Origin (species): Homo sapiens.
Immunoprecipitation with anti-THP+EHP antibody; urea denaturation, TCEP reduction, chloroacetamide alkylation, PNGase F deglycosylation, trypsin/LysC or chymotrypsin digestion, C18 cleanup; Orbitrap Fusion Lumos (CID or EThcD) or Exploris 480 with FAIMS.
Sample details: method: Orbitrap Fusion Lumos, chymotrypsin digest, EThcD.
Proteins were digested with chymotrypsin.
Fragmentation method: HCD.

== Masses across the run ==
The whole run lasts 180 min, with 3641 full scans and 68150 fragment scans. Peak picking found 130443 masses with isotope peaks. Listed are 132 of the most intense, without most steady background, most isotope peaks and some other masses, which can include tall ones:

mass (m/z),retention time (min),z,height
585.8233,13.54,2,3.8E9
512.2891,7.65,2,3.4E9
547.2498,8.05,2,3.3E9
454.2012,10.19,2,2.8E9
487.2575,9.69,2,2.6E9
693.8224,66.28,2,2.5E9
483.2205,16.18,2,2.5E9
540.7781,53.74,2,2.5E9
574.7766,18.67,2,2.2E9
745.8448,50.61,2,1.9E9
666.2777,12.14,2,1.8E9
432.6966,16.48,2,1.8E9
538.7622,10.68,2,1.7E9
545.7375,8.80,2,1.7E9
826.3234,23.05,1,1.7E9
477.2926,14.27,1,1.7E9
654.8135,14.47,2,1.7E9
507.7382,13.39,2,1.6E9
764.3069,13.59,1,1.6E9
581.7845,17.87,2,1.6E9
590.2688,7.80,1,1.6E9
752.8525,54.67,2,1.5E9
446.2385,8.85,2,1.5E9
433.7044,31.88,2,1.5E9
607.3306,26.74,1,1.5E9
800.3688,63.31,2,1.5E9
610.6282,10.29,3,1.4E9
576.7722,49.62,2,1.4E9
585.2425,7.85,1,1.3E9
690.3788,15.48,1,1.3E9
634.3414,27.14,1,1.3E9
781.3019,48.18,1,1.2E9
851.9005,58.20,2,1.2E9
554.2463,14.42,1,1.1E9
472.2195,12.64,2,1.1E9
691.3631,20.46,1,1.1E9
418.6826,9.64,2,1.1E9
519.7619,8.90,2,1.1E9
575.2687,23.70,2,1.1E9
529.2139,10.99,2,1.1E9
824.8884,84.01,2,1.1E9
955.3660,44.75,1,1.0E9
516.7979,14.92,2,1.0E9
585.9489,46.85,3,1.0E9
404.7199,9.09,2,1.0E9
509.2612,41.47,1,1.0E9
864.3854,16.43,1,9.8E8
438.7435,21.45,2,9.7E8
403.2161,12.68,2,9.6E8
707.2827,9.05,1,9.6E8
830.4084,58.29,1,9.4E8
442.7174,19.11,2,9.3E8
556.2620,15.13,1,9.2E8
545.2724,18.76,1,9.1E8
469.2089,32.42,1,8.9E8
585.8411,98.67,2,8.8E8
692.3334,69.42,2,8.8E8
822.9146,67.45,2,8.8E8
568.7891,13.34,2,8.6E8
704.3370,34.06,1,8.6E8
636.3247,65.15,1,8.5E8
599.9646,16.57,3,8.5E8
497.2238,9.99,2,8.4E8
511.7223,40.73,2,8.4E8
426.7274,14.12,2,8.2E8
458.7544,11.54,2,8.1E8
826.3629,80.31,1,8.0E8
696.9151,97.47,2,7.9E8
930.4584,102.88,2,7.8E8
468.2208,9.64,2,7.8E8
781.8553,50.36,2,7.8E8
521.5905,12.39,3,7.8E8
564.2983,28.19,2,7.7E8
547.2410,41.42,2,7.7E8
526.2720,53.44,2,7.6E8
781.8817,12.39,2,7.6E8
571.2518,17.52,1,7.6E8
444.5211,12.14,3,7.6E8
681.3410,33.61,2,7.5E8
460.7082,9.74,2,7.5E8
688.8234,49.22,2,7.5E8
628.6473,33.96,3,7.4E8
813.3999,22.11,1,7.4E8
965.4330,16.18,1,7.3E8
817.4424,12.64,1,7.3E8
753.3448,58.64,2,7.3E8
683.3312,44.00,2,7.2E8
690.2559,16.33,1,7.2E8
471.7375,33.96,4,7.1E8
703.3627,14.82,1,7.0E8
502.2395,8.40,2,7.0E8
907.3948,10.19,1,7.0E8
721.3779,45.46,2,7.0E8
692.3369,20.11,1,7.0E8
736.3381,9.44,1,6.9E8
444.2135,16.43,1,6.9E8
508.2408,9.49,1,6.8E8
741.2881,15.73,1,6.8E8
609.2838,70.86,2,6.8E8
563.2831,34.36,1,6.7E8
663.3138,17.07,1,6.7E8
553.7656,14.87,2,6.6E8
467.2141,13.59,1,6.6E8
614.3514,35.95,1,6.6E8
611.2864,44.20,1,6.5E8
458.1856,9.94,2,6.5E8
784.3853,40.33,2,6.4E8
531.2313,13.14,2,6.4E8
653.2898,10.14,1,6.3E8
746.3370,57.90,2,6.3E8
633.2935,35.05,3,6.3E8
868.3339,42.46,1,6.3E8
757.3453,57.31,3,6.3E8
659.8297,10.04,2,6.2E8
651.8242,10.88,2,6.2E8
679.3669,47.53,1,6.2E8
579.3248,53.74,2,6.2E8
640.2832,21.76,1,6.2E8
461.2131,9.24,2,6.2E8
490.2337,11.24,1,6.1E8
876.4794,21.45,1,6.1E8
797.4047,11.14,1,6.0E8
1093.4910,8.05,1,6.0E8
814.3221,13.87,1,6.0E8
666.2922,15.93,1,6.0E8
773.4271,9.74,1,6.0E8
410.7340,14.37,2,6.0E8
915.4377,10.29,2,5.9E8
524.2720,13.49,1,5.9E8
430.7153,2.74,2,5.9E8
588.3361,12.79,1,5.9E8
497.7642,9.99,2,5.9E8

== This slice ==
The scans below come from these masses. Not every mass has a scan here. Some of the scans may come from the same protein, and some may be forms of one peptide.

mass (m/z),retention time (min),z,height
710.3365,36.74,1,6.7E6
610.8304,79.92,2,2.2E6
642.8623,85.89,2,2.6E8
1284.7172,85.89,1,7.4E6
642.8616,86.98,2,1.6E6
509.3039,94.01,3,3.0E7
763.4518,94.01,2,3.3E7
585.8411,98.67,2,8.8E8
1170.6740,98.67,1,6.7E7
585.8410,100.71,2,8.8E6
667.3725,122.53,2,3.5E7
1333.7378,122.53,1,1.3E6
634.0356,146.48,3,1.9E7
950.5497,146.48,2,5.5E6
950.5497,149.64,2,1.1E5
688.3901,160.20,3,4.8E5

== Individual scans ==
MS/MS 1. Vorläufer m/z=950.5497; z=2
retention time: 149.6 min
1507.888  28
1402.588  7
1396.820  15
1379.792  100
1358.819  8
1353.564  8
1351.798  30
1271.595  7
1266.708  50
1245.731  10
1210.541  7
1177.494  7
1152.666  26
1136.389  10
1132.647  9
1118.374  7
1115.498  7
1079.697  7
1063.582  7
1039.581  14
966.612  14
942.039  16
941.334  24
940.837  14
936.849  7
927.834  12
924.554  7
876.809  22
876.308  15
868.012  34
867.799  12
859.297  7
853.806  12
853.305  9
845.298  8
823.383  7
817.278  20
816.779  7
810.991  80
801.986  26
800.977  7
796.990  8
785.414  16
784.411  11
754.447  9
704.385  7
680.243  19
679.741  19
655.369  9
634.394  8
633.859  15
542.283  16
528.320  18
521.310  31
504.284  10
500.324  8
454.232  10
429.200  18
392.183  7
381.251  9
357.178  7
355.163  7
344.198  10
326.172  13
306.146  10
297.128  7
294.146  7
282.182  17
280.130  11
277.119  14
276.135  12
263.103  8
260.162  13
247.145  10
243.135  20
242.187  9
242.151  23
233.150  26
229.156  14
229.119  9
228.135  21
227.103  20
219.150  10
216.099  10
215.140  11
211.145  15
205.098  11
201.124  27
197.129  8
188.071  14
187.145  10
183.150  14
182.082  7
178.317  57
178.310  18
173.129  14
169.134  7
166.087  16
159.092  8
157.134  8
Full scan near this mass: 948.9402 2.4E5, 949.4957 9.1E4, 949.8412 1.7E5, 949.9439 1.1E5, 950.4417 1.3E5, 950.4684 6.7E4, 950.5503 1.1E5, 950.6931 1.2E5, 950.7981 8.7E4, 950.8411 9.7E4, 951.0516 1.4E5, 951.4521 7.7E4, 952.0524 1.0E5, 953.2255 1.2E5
Call: LADEIIIRDLNIKINF [0.99]
Fragment matches: [(157.134, "a2"), (166.087, "y1"), (263.103, "y2-NH3"), (280.130, "y2"), (429.200, "b4"), (504.284, "y4-NH3"), (521.310, "y4"), (542.283, "b5"), (633.859, "b11++"), (634.394, "y5"), (655.369, "b6"), (754.447, "b13++"), (800.977, "y13++"), (801.986, "b14-H2O++"), (810.991, "b14++"), (868.012, "b15++"), (924.554, "b8"), (942.039, "p-NH3++"), (1039.581, "b9"), (1132.647, "y9"), (1152.666, "b10"), (1245.731, "y10"), (1266.708, "b11"), (1351.798, "a12"), (1358.819, "y11"), (1379.792, "b12"), (1507.888, "b13")]

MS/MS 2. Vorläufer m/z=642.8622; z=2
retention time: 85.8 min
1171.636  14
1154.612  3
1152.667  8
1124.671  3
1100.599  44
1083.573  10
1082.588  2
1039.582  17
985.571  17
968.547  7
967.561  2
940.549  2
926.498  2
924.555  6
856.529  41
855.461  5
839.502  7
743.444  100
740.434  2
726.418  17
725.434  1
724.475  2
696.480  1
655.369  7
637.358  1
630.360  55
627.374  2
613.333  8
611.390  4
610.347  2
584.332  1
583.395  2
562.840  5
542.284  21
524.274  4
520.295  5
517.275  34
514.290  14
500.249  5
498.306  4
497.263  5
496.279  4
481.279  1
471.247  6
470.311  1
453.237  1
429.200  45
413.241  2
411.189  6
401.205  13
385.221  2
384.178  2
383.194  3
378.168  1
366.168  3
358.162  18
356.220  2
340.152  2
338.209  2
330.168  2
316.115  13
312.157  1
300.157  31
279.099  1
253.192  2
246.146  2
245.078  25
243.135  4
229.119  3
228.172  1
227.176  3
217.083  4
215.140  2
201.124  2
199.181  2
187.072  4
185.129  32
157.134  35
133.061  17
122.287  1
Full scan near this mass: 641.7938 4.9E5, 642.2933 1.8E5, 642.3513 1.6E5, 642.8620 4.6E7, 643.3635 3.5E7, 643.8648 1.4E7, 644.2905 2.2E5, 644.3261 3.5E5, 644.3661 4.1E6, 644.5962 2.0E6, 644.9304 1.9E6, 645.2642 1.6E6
Relative to scan 1, this peptide measures about 615.38 Da lighter. Recurring here: that scan's b4, b5, b6, b8, b9 and b10. Moved by the same mass: scan 1's y9 to 517.275 (y4 here), y10 to 630.360 (y5 here), y11 to 743.444 (y6 here).
Call: LADEIIIRDLN [0.99]
Fragment matches: [(133.061, "y1"), (157.134, "a2"), (185.129, "b2"), (187.072, "internal AD"), (199.181, "internal II-CO"), (215.140, "internal EI-CO"), (217.083, "internal DE-CO"), (227.176, "internal II"), (229.119, "y2-NH3"), (243.135, "internal EI"), (245.078, "internal DE"), (246.146, "y2"), (300.157, "b3"), (316.115, "internal ADE"), (338.209, "internal EII-H2O"), (340.152, "internal DEI-H2O"), (356.220, "internal EII"), (358.162, "internal DEI"), (385.221, "internal IRD"), (401.205, "a4"), (411.189, "b4-H2O"), (429.200, "b4"), (471.247, "internal DEII"), (498.306, "internal IIRD"), (500.249, "y4-NH3"), (514.290, "a5"), (517.275, "y4"), (520.295, "b9++"), (524.274, "b5-H2O"), (542.284, "b5"), (613.333, "y5-NH3"), (627.374, "a6"), (630.360, "y5"), (637.358, "b6-H2O"), (655.369, "b6"), (725.434, "y6-H2O"), (726.418, "y6-NH3"), (743.444, "y6"), (839.502, "y7-NH3"), (856.529, "y7"), (924.555, "b8"), (967.561, "y8-H2O"), (968.547, "y8-NH3"), (985.571, "y8"), (1039.582, "b9"), (1082.588, "y9-H2O"), (1083.573, "y9-NH3"), (1100.599, "y9"), (1124.671, "a10"), (1152.667, "b10"), (1154.612, "y10-NH3"), (1171.636, "y10")]

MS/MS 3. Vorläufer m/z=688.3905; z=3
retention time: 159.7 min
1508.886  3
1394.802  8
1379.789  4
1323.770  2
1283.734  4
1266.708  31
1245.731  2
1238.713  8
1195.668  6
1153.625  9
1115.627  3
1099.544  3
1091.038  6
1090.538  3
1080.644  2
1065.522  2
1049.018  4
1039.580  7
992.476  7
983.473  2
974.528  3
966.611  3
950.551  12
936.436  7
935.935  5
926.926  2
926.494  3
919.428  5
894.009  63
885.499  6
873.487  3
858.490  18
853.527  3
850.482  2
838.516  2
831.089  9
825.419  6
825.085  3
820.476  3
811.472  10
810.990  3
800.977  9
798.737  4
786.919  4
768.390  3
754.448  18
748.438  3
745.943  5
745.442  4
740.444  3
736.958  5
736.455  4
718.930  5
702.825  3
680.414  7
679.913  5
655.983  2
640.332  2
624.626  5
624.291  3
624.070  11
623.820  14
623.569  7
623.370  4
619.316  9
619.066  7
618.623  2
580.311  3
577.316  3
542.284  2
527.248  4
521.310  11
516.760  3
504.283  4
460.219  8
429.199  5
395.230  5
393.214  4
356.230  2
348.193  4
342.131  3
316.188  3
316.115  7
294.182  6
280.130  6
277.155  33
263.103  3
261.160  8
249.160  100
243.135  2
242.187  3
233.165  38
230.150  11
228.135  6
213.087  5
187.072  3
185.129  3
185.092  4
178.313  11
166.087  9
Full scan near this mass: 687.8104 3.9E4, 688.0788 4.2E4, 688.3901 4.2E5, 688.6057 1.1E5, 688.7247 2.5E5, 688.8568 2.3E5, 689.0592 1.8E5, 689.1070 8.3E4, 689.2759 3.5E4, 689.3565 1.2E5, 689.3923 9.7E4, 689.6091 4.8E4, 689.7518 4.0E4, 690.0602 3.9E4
Compared with scan 1, the neutral mass is about 163.06 Da heavier. Shared peaks include scan 1's y1, y2, y4, y10 and y13++.
Call: YLADEIIIRDLNIKINF [0.99]
Fragment matches: [(166.087, "y1"), (185.129, "internal LA"), (187.072, "internal AD"), (228.135, "internal LN"), (242.187, "internal IK"), (243.135, "internal EI"), (249.160, "a2"), (261.160, "y4++"), (263.103, "y2-NH3"), (277.155, "b2"), (280.130, "y2"), (316.115, "internal ADE"), (348.193, "b3"), (356.230, "internal NIK"), (393.214, "y3"), (429.199, "internal LADE"), (504.283, "y4-NH3"), (521.310, "y4"), (623.370, "y10++"), (679.913, "y11++"), (680.414, "y11++ 13C"), (736.455, "y12++"), (736.958, "y12++ 13C"), (748.438, "y6"), (800.977, "y13++"), (858.490, "y14++"), (885.499, "y15-NH3++"), (894.009, "y15++"), (950.551, "y16++"), (1115.627, "y9-NH3"), (1245.731, "y10")]

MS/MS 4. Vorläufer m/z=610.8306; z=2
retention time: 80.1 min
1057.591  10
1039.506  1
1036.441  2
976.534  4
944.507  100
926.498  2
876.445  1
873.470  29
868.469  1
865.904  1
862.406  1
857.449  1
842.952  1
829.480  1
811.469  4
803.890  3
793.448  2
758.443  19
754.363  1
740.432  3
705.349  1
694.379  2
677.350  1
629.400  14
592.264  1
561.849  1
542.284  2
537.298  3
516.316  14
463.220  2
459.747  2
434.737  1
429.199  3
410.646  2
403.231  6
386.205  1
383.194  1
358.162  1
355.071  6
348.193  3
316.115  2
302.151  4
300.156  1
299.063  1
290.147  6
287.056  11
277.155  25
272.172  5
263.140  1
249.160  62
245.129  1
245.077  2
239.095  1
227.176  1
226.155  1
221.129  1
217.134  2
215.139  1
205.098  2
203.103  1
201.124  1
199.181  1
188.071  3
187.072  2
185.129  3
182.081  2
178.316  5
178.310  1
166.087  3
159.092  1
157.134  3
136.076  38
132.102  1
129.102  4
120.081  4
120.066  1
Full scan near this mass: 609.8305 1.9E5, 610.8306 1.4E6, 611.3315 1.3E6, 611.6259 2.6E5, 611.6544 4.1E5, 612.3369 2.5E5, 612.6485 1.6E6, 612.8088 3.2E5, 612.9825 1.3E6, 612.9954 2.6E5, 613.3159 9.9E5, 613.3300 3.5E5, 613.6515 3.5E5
Against scan 3, the neutral mass is about 842.50 Da lighter. The peaks in common include scan 3's b2 and b3. Shifted by that mass: scan 3's y10 to 403.231 (y3 here).
Call: YLADEIIIRD [0.99]
Fragment matches: [(136.076, "Imm-Y"), (157.134, "internal LA-CO"), (185.129, "internal LA"), (187.072, "internal AD"), (199.181, "internal II-CO"), (227.176, "internal II"), (245.077, "internal DE"), (249.160, "a2"), (277.155, "b2"), (290.147, "y2"), (300.156, "internal LAD"), (316.115, "internal ADE"), (348.193, "b3"), (358.162, "internal DEI"), (386.205, "y3-NH3"), (403.231, "y3"), (429.199, "internal LADE"), (463.220, "b4"), (516.316, "y4"), (592.264, "b5"), (629.400, "y5"), (677.350, "a6"), (705.349, "b6"), (740.432, "y6-H2O"), (758.443, "y6"), (873.470, "y7"), (926.498, "y8-H2O"), (944.507, "y8"), (1057.591, "y9")]

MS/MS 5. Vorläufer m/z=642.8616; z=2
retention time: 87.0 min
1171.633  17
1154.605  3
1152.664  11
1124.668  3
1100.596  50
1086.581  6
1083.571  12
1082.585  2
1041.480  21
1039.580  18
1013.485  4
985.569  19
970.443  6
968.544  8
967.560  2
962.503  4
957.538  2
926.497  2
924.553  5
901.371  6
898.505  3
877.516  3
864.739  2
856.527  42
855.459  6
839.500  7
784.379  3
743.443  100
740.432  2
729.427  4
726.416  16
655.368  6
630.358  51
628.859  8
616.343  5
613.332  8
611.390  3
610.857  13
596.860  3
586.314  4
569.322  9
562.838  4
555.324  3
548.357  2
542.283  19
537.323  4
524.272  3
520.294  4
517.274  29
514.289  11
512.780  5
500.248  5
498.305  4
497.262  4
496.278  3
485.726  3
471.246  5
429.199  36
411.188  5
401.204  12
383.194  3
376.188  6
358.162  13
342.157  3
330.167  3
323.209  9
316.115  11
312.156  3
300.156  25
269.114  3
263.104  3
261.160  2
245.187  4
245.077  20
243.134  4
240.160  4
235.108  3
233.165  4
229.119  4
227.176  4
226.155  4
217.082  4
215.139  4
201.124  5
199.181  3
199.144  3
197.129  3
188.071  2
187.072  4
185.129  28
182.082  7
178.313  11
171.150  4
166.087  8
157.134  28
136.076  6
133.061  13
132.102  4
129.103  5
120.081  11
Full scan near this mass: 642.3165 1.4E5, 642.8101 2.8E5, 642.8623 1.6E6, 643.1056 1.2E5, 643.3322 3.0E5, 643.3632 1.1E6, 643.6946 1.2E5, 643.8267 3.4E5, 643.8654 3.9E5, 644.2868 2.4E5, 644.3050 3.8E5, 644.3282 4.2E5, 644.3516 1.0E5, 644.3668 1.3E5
Same precursor as scan 2. The peaks in common include scan 2's y1, y4, y5, y6, y7, y8, y9 and y10.
Call: LADEIIIRDLN [0.99]
Fragment matches: [(133.061, "y1"), (157.134, "a2"), (185.129, "b2"), (187.072, "internal AD"), (199.181, "internal II-CO"), (215.139, "internal EI-CO"), (217.082, "internal DE-CO"), (227.176, "internal II"), (229.119, "y2-NH3"), (243.134, "internal EI"), (245.077, "internal DE"), (300.156, "b3"), (316.115, "internal ADE"), (358.162, "internal DEI"), (401.204, "a4"), (411.188, "b4-H2O"), (429.199, "b4"), (471.246, "internal DEII"), (498.305, "internal IIRD"), (500.248, "y4-NH3"), (514.289, "a5"), (517.274, "y4"), (520.294, "b9++"), (524.272, "b5-H2O"), (542.283, "b5"), (613.332, "y5-NH3"), (630.358, "y5"), (655.368, "b6"), (726.416, "y6-NH3"), (743.443, "y6"), (839.500, "y7-NH3"), (856.527, "y7"), (924.553, "b8"), (967.560, "y8-H2O"), (968.544, "y8-NH3"), (985.569, "y8"), (1039.580, "b9"), (1082.585, "y9-H2O"), (1083.571, "y9-NH3"), (1100.596, "y9"), (1124.668, "a10"), (1152.664, "b10"), (1154.605, "y10-NH3"), (1171.633, "y10")]

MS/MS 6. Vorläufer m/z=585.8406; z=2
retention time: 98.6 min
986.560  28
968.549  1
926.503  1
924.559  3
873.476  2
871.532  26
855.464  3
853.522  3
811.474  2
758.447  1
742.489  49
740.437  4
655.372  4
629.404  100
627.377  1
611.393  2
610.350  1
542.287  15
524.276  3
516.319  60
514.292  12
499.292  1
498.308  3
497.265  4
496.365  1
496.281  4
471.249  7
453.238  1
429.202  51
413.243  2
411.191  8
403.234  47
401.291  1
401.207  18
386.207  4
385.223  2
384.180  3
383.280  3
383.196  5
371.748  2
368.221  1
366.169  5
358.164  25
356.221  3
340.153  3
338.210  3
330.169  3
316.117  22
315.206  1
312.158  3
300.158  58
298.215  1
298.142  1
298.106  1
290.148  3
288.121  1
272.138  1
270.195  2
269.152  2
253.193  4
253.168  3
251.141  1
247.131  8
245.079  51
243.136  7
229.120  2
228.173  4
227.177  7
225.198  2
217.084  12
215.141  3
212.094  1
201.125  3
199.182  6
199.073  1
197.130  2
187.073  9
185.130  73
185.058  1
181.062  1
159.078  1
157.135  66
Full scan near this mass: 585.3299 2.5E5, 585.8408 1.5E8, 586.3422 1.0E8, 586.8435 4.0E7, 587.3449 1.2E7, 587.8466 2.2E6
Compared with scan 5, this peptide measures about 114.04 Da lighter. The peaks in common include scan 5's b2, b3, b4, b5, b6 and b8. Shifted by that mass: that scan's y4 to 403.234 (y3 here), y5 to 516.319 (y4 here), y6 to 629.404 (y5 here), y7 to 742.489 (y6 here), y8 to 871.532 (y7 here).
Call: LADEIIIRDL [0.99]
Fragment matches: [(157.135, "a2"), (159.078, "internal AD-CO"), (185.130, "b2"), (187.073, "internal AD"), (199.182, "internal II-CO"), (215.141, "internal EI-CO"), (217.084, "internal DE-CO"), (227.177, "internal II"), (229.120, "y2-H2O"), (243.136, "internal EI"), (245.079, "internal DE"), (247.131, "y2"), (270.195, "internal IR"), (272.138, "internal RD"), (298.106, "internal ADE-H2O"), (300.158, "b3"), (315.206, "y5++"), (316.117, "internal ADE"), (338.210, "internal EII-H2O"), (340.153, "internal DEI-H2O"), (356.221, "internal EII"), (358.164, "internal DEI"), (371.748, "y6++"), (383.280, "internal IIR"), (385.223, "y3-H2O"), (386.207, "y3-NH3"), (401.207, "a4"), (403.234, "y3"), (411.191, "b4-H2O"), (429.202, "b4"), (471.249, "internal DEII"), (496.365, "internal IIIR"), (498.308, "y4-H2O"), (499.292, "y4-NH3"), (514.292, "a5"), (516.319, "y4"), (524.276, "b5-H2O"), (542.287, "b5"), (611.393, "y5-H2O"), (627.377, "a6"), (629.404, "y5"), (655.372, "b6"), (742.489, "y6"), (853.522, "y7-H2O"), (871.532, "y7"), (924.559, "b8"), (968.549, "y8-H2O"), (986.560, "y8")]

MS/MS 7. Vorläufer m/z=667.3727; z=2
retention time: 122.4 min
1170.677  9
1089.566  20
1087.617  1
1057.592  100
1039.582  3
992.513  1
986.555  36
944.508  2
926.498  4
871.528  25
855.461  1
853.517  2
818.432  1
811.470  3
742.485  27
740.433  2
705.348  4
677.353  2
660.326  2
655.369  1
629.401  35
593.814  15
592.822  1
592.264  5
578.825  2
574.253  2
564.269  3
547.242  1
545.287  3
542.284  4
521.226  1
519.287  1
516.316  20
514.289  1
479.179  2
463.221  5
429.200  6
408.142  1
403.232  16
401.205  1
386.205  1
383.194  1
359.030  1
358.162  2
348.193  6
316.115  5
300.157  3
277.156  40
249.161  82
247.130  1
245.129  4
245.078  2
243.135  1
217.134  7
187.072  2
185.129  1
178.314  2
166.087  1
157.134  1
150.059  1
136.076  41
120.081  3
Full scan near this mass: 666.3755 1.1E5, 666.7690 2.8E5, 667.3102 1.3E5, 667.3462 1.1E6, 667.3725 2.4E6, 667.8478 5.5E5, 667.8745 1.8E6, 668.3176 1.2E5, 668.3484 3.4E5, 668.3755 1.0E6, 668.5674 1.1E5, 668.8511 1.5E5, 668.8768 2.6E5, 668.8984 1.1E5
Relative to scan 4, the neutral mass is about 113.08 Da heavier. The peaks in common include that scan's b2, b3, b4, b5 and b6. Shifted by that mass: scan 4's y2 to 403.232 (y3 here), y3 to 516.316 (y4 here), y4 to 629.401 (y5 here), y5 to 742.485 (y6 here), y6 to 871.528 (y7 here).
Call: YLADEIIIRDL [0.99]
Fragment matches: [(136.076, "Imm-Y"), (157.134, "internal LA-CO"), (185.129, "internal LA"), (187.072, "internal AD"), (243.135, "internal EI"), (245.078, "internal DE"), (247.130, "y2"), (249.161, "a2"), (277.156, "b2"), (300.157, "internal LAD"), (316.115, "internal ADE"), (348.193, "b3"), (358.162, "internal DEI"), (386.205, "y3-NH3"), (403.232, "y3"), (429.200, "internal LADE"), (463.221, "b4"), (516.316, "y4"), (564.269, "a5"), (574.253, "b5-H2O"), (592.264, "b5"), (592.822, "b10-H2O++"), (629.401, "y5"), (677.353, "a6"), (705.348, "b6"), (742.485, "y6"), (818.432, "b7"), (853.517, "y7-H2O"), (871.528, "y7"), (986.555, "y8"), (1039.582, "y9-H2O"), (1057.592, "y9"), (1087.617, "b9"), (1170.677, "y10")]

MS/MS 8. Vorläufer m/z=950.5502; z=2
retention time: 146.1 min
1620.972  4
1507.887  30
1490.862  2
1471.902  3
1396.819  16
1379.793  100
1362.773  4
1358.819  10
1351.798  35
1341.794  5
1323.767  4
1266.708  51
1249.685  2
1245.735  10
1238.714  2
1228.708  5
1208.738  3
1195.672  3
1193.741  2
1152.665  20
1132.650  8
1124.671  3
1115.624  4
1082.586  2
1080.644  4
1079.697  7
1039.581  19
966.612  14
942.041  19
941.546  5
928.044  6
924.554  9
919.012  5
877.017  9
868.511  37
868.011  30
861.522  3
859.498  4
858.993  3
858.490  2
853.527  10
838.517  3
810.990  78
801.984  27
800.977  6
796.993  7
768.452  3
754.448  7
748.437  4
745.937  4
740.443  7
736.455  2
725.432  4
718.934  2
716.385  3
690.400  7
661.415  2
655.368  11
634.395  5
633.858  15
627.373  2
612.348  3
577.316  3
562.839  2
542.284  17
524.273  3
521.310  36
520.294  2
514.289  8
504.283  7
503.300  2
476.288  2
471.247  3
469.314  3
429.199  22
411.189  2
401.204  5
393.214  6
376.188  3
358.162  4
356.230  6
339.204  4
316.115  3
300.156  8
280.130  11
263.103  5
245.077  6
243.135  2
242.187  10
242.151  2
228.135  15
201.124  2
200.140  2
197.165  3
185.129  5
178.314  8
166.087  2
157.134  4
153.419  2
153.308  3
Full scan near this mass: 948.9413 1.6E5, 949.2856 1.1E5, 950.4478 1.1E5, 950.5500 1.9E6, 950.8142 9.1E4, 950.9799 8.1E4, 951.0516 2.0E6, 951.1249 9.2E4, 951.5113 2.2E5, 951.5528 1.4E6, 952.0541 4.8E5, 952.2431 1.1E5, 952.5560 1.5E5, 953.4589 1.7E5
The same precursor as scan 1, but 3 min earlier. Shared peaks include scan 1's y1, y2, y4, y5, y9, y10, y11 and y13++.
Call: LADEIIIRDLNIKINF [0.99]
Fragment matches: [(157.134, "a2"), (166.087, "y1"), (185.129, "b2"), (200.140, "internal LN-CO"), (228.135, "internal LN"), (242.187, "internal IK"), (243.135, "internal EI"), (245.077, "internal DE"), (263.103, "y2-NH3"), (280.130, "y2"), (300.156, "b3"), (316.115, "internal ADE"), (356.230, "internal NIK"), (358.162, "internal DEI"), (376.188, "y3-NH3"), (393.214, "y3"), (401.204, "a4"), (411.189, "b4-H2O"), (429.199, "b4"), (469.314, "internal LNIK"), (471.247, "internal DEII"), (503.300, "y4-H2O"), (504.283, "y4-NH3"), (514.289, "a5"), (520.294, "b9++"), (521.310, "y4"), (524.273, "b5-H2O"), (542.284, "b5"), (627.373, "a6"), (633.858, "b11++"), (634.395, "y5"), (655.368, "b6"), (690.400, "b12++"), (736.455, "y12++"), (745.937, "b13-NH3++"), (748.437, "y6"), (754.448, "b13++"), (768.452, "b7"), (800.977, "y13++"), (801.984, "b14-H2O++"), (810.990, "b14++"), (858.490, "y14++"), (858.993, "y14++ 13C"), (859.498, "b15-NH3++"), (861.522, "y7"), (868.011, "b15++"), (868.511, "b15++ 13C"), (924.554, "b8"), (941.546, "p-H2O++"), (942.041, "p-NH3++"), (1039.581, "b9"), (1115.624, "y9-NH3"), (1124.671, "a10"), (1132.650, "y9"), (1152.665, "b10"), (1228.708, "y10-NH3"), (1238.714, "a11"), (1245.735, "y10"), (1249.685, "b11-NH3"), (1266.708, "b11"), (1341.794, "y11-NH3"), (1351.798, "a12"), (1358.819, "y11"), (1362.773, "b12-NH3"), (1379.793, "b12"), (1471.902, "y12"), (1490.862, "b13-NH3"), (1507.887, "b13"), (1620.972, "b14")]

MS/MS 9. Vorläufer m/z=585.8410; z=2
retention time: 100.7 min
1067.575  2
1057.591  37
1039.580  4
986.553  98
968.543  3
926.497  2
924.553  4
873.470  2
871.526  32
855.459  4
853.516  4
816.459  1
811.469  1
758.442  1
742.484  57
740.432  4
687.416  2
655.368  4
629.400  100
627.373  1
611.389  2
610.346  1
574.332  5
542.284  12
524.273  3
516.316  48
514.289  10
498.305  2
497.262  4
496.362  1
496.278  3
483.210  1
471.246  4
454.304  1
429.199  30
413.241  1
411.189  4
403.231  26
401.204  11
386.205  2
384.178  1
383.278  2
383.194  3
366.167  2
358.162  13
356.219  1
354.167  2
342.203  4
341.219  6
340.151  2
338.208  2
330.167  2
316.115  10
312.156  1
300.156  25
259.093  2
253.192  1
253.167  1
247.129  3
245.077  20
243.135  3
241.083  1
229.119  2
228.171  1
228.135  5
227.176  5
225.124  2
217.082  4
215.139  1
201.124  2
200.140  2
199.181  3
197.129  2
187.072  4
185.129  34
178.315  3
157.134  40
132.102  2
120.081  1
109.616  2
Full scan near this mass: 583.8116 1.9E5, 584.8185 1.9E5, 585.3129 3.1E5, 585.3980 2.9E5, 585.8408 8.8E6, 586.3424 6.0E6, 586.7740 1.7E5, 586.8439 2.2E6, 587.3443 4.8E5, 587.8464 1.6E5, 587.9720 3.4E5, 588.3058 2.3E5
The same precursor as scan 6, but 2 min later. Shared peaks include that scan's b8, y2, y3, y4, y5, y6, y7 and y8.
Call: LADEIIIRDL [0.99]
Fragment matches: [(132.102, "y1"), (157.134, "a2"), (185.129, "b2"), (187.072, "internal AD"), (199.181, "internal II-CO"), (215.139, "internal EI-CO"), (217.082, "internal DE-CO"), (225.124, "internal EI-H2O"), (227.176, "internal II"), (229.119, "y2-H2O"), (243.135, "internal EI"), (245.077, "internal DE"), (247.129, "y2"), (300.156, "b3"), (316.115, "internal ADE"), (338.208, "internal EII-H2O"), (340.151, "internal DEI-H2O"), (356.219, "internal EII"), (358.162, "internal DEI"), (383.278, "internal IIR"), (386.205, "y3-NH3"), (401.204, "a4"), (403.231, "y3"), (411.189, "b4-H2O"), (429.199, "b4"), (471.246, "internal DEII"), (496.362, "internal IIIR"), (498.305, "y4-H2O"), (514.289, "a5"), (516.316, "y4"), (524.273, "b5-H2O"), (542.284, "b5"), (611.389, "y5-H2O"), (627.373, "a6"), (629.400, "y5"), (655.368, "b6"), (742.484, "y6"), (853.516, "y7-H2O"), (871.526, "y7"), (924.553, "b8"), (968.543, "y8-H2O"), (986.553, "y8"), (1039.580, "b9"), (1057.591, "y9")]

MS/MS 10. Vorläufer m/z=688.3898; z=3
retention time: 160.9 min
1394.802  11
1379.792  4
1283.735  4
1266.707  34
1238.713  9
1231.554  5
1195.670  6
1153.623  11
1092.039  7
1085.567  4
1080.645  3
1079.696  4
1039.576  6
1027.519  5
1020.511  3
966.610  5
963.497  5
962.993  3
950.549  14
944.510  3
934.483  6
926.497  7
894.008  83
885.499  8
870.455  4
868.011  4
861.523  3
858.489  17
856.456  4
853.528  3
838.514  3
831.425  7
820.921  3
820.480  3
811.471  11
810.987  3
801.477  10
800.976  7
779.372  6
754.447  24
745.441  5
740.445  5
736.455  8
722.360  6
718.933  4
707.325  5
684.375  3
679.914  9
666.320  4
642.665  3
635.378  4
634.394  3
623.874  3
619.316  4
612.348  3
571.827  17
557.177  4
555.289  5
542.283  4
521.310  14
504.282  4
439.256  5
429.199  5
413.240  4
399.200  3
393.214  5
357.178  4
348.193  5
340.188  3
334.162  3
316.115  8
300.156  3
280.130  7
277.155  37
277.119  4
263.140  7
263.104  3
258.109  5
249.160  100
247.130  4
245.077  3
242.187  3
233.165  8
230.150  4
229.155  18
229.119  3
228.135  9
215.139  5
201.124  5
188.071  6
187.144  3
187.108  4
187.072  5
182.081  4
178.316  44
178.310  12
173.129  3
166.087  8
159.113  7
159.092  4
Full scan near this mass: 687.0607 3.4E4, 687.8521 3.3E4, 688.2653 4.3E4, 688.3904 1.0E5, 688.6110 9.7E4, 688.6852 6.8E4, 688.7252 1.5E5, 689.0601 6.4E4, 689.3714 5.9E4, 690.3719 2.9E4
The same precursor as scan 3. Shared peaks include scan 3's y3, y4, y11++, y12++, y13++, y14++, y15++ and y16++.
Call: YLADEIIIRDLNIKINF [0.99]
Fragment matches: [(166.087, "y1"), (249.160, "a2"), (263.104, "y2-NH3"), (277.155, "b2"), (280.130, "y2"), (300.156, "internal LAD"), (316.115, "internal ADE"), (348.193, "b3"), (393.214, "y3"), (429.199, "internal LADE"), (504.282, "y4-NH3"), (521.310, "y4"), (634.394, "y5"), (679.914, "y11++"), (736.455, "y12++"), (800.976, "y13++"), (801.477, "y13++ 13C"), (858.489, "y14++"), (861.523, "y7"), (885.499, "y15-NH3++"), (894.008, "y15++"), (950.549, "y16++")]

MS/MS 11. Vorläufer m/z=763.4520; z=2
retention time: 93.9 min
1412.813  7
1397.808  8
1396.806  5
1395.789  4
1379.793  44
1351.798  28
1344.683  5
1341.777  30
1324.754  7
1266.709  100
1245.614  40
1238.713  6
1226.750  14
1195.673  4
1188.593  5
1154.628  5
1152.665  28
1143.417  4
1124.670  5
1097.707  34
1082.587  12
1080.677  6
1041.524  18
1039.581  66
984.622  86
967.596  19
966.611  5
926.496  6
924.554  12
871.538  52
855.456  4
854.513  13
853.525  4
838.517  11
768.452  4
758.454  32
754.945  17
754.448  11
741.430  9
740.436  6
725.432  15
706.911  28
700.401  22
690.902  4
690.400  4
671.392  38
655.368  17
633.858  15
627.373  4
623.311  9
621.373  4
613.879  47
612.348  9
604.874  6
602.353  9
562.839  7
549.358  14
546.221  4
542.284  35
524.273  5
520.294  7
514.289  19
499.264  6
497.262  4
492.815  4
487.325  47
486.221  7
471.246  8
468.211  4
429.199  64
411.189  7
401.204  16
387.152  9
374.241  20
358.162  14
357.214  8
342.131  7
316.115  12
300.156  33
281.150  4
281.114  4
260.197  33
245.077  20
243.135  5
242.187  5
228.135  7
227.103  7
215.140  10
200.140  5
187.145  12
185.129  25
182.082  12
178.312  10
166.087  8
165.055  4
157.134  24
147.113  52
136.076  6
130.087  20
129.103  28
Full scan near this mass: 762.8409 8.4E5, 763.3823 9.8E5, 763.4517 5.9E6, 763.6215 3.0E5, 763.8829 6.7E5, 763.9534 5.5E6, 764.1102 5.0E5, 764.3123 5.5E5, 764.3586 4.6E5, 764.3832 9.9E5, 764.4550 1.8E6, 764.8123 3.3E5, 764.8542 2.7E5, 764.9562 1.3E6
Against scan 2, this peptide measures about 241.18 Da heavier. The peaks in common include that scan's b3, b4, b5, b6, b8, b9, b9++ and b10. Shifted by that mass: scan 2's y1 to 374.241 (y3 here), y2 to 487.325 (y4 here), y4 to 758.454 (y6 here), y5 to 871.538 (y7 here), y6 to 984.622 (y8 here).
Call: LADEIIIRDLNIK [0.99]
Fragment matches: [(129.103, "y1-H2O"), (130.087, "y1-NH3"), (147.113, "y1"), (157.134, "a2"), (185.129, "b2"), (200.140, "internal LN-CO"), (215.140, "internal EI-CO"), (228.135, "internal LN"), (242.187, "y2-H2O"), (243.135, "internal EI"), (245.077, "internal DE"), (260.197, "y2"), (300.156, "b3"), (316.115, "internal ADE"), (357.214, "y3-NH3"), (358.162, "internal DEI"), (374.241, "y3"), (401.204, "a4"), (411.189, "b4-H2O"), (429.199, "b4"), (471.246, "internal DEII"), (487.325, "y4"), (492.815, "y8++"), (499.264, "internal RDLN"), (514.289, "a5"), (520.294, "b9++"), (524.273, "b5-H2O"), (542.284, "b5"), (549.358, "y9++"), (602.353, "y5"), (604.874, "y10-H2O++"), (613.879, "y10++"), (627.373, "a6"), (633.858, "b11++"), (655.368, "b6"), (671.392, "y11++"), (690.400, "b12++"), (690.902, "b12++ 13C"), (706.911, "y12++"), (740.436, "y6-H2O"), (741.430, "y6-NH3"), (754.448, "p-H2O++"), (754.945, "p-NH3++"), (758.454, "y6"), (768.452, "b7"), (853.525, "y7-H2O"), (854.513, "y7-NH3"), (871.538, "y7"), (924.554, "b8"), (966.611, "y8-H2O"), (967.596, "y8-NH3"), (984.622, "y8"), (1039.581, "b9"), (1080.677, "y9-NH3"), (1097.707, "y9"), (1124.670, "a10"), (1152.665, "b10"), (1226.750, "y10"), (1238.713, "a11"), (1266.709, "b11"), (1324.754, "y11-NH3"), (1341.777, "y11"), (1351.798, "a12"), (1379.793, "b12"), (1395.789, "y12-NH3"), (1412.813, "y12")]

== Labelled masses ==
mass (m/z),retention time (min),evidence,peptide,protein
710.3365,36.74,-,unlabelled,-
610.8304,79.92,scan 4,YLADEIIIRD,UMOD
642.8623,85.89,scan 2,LADEIIIRDLN,UMOD
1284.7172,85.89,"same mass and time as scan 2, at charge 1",LADEIIIRDLN,UMOD
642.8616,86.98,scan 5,LADEIIIRDLN,UMOD
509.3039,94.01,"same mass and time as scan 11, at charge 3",LADEIIIRDLNIK,UMOD
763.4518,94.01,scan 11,LADEIIIRDLNIK,UMOD
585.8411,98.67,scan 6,LADEIIIRDL,UMOD
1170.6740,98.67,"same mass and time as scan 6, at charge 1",LADEIIIRDL,UMOD
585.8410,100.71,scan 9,LADEIIIRDL,UMOD
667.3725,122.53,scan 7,YLADEIIIRDL,UMOD
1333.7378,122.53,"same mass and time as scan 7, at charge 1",YLADEIIIRDL,UMOD
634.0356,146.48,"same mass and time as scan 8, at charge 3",LADEIIIRDLNIKINF,UMOD
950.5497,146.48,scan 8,LADEIIIRDLNIKINF,UMOD
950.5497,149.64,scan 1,LADEIIIRDLNIKINF,UMOD
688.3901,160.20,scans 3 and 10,YLADEIIIRDLNIKINF,UMOD

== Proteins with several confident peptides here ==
- Scans 1, 2, 3, 4, 5, 6, 7, 8, 9, 10 and 11: 7 peptides of Uromodulin (UMOD, P07911). These scans cover residues 407-423 of its 640 residues.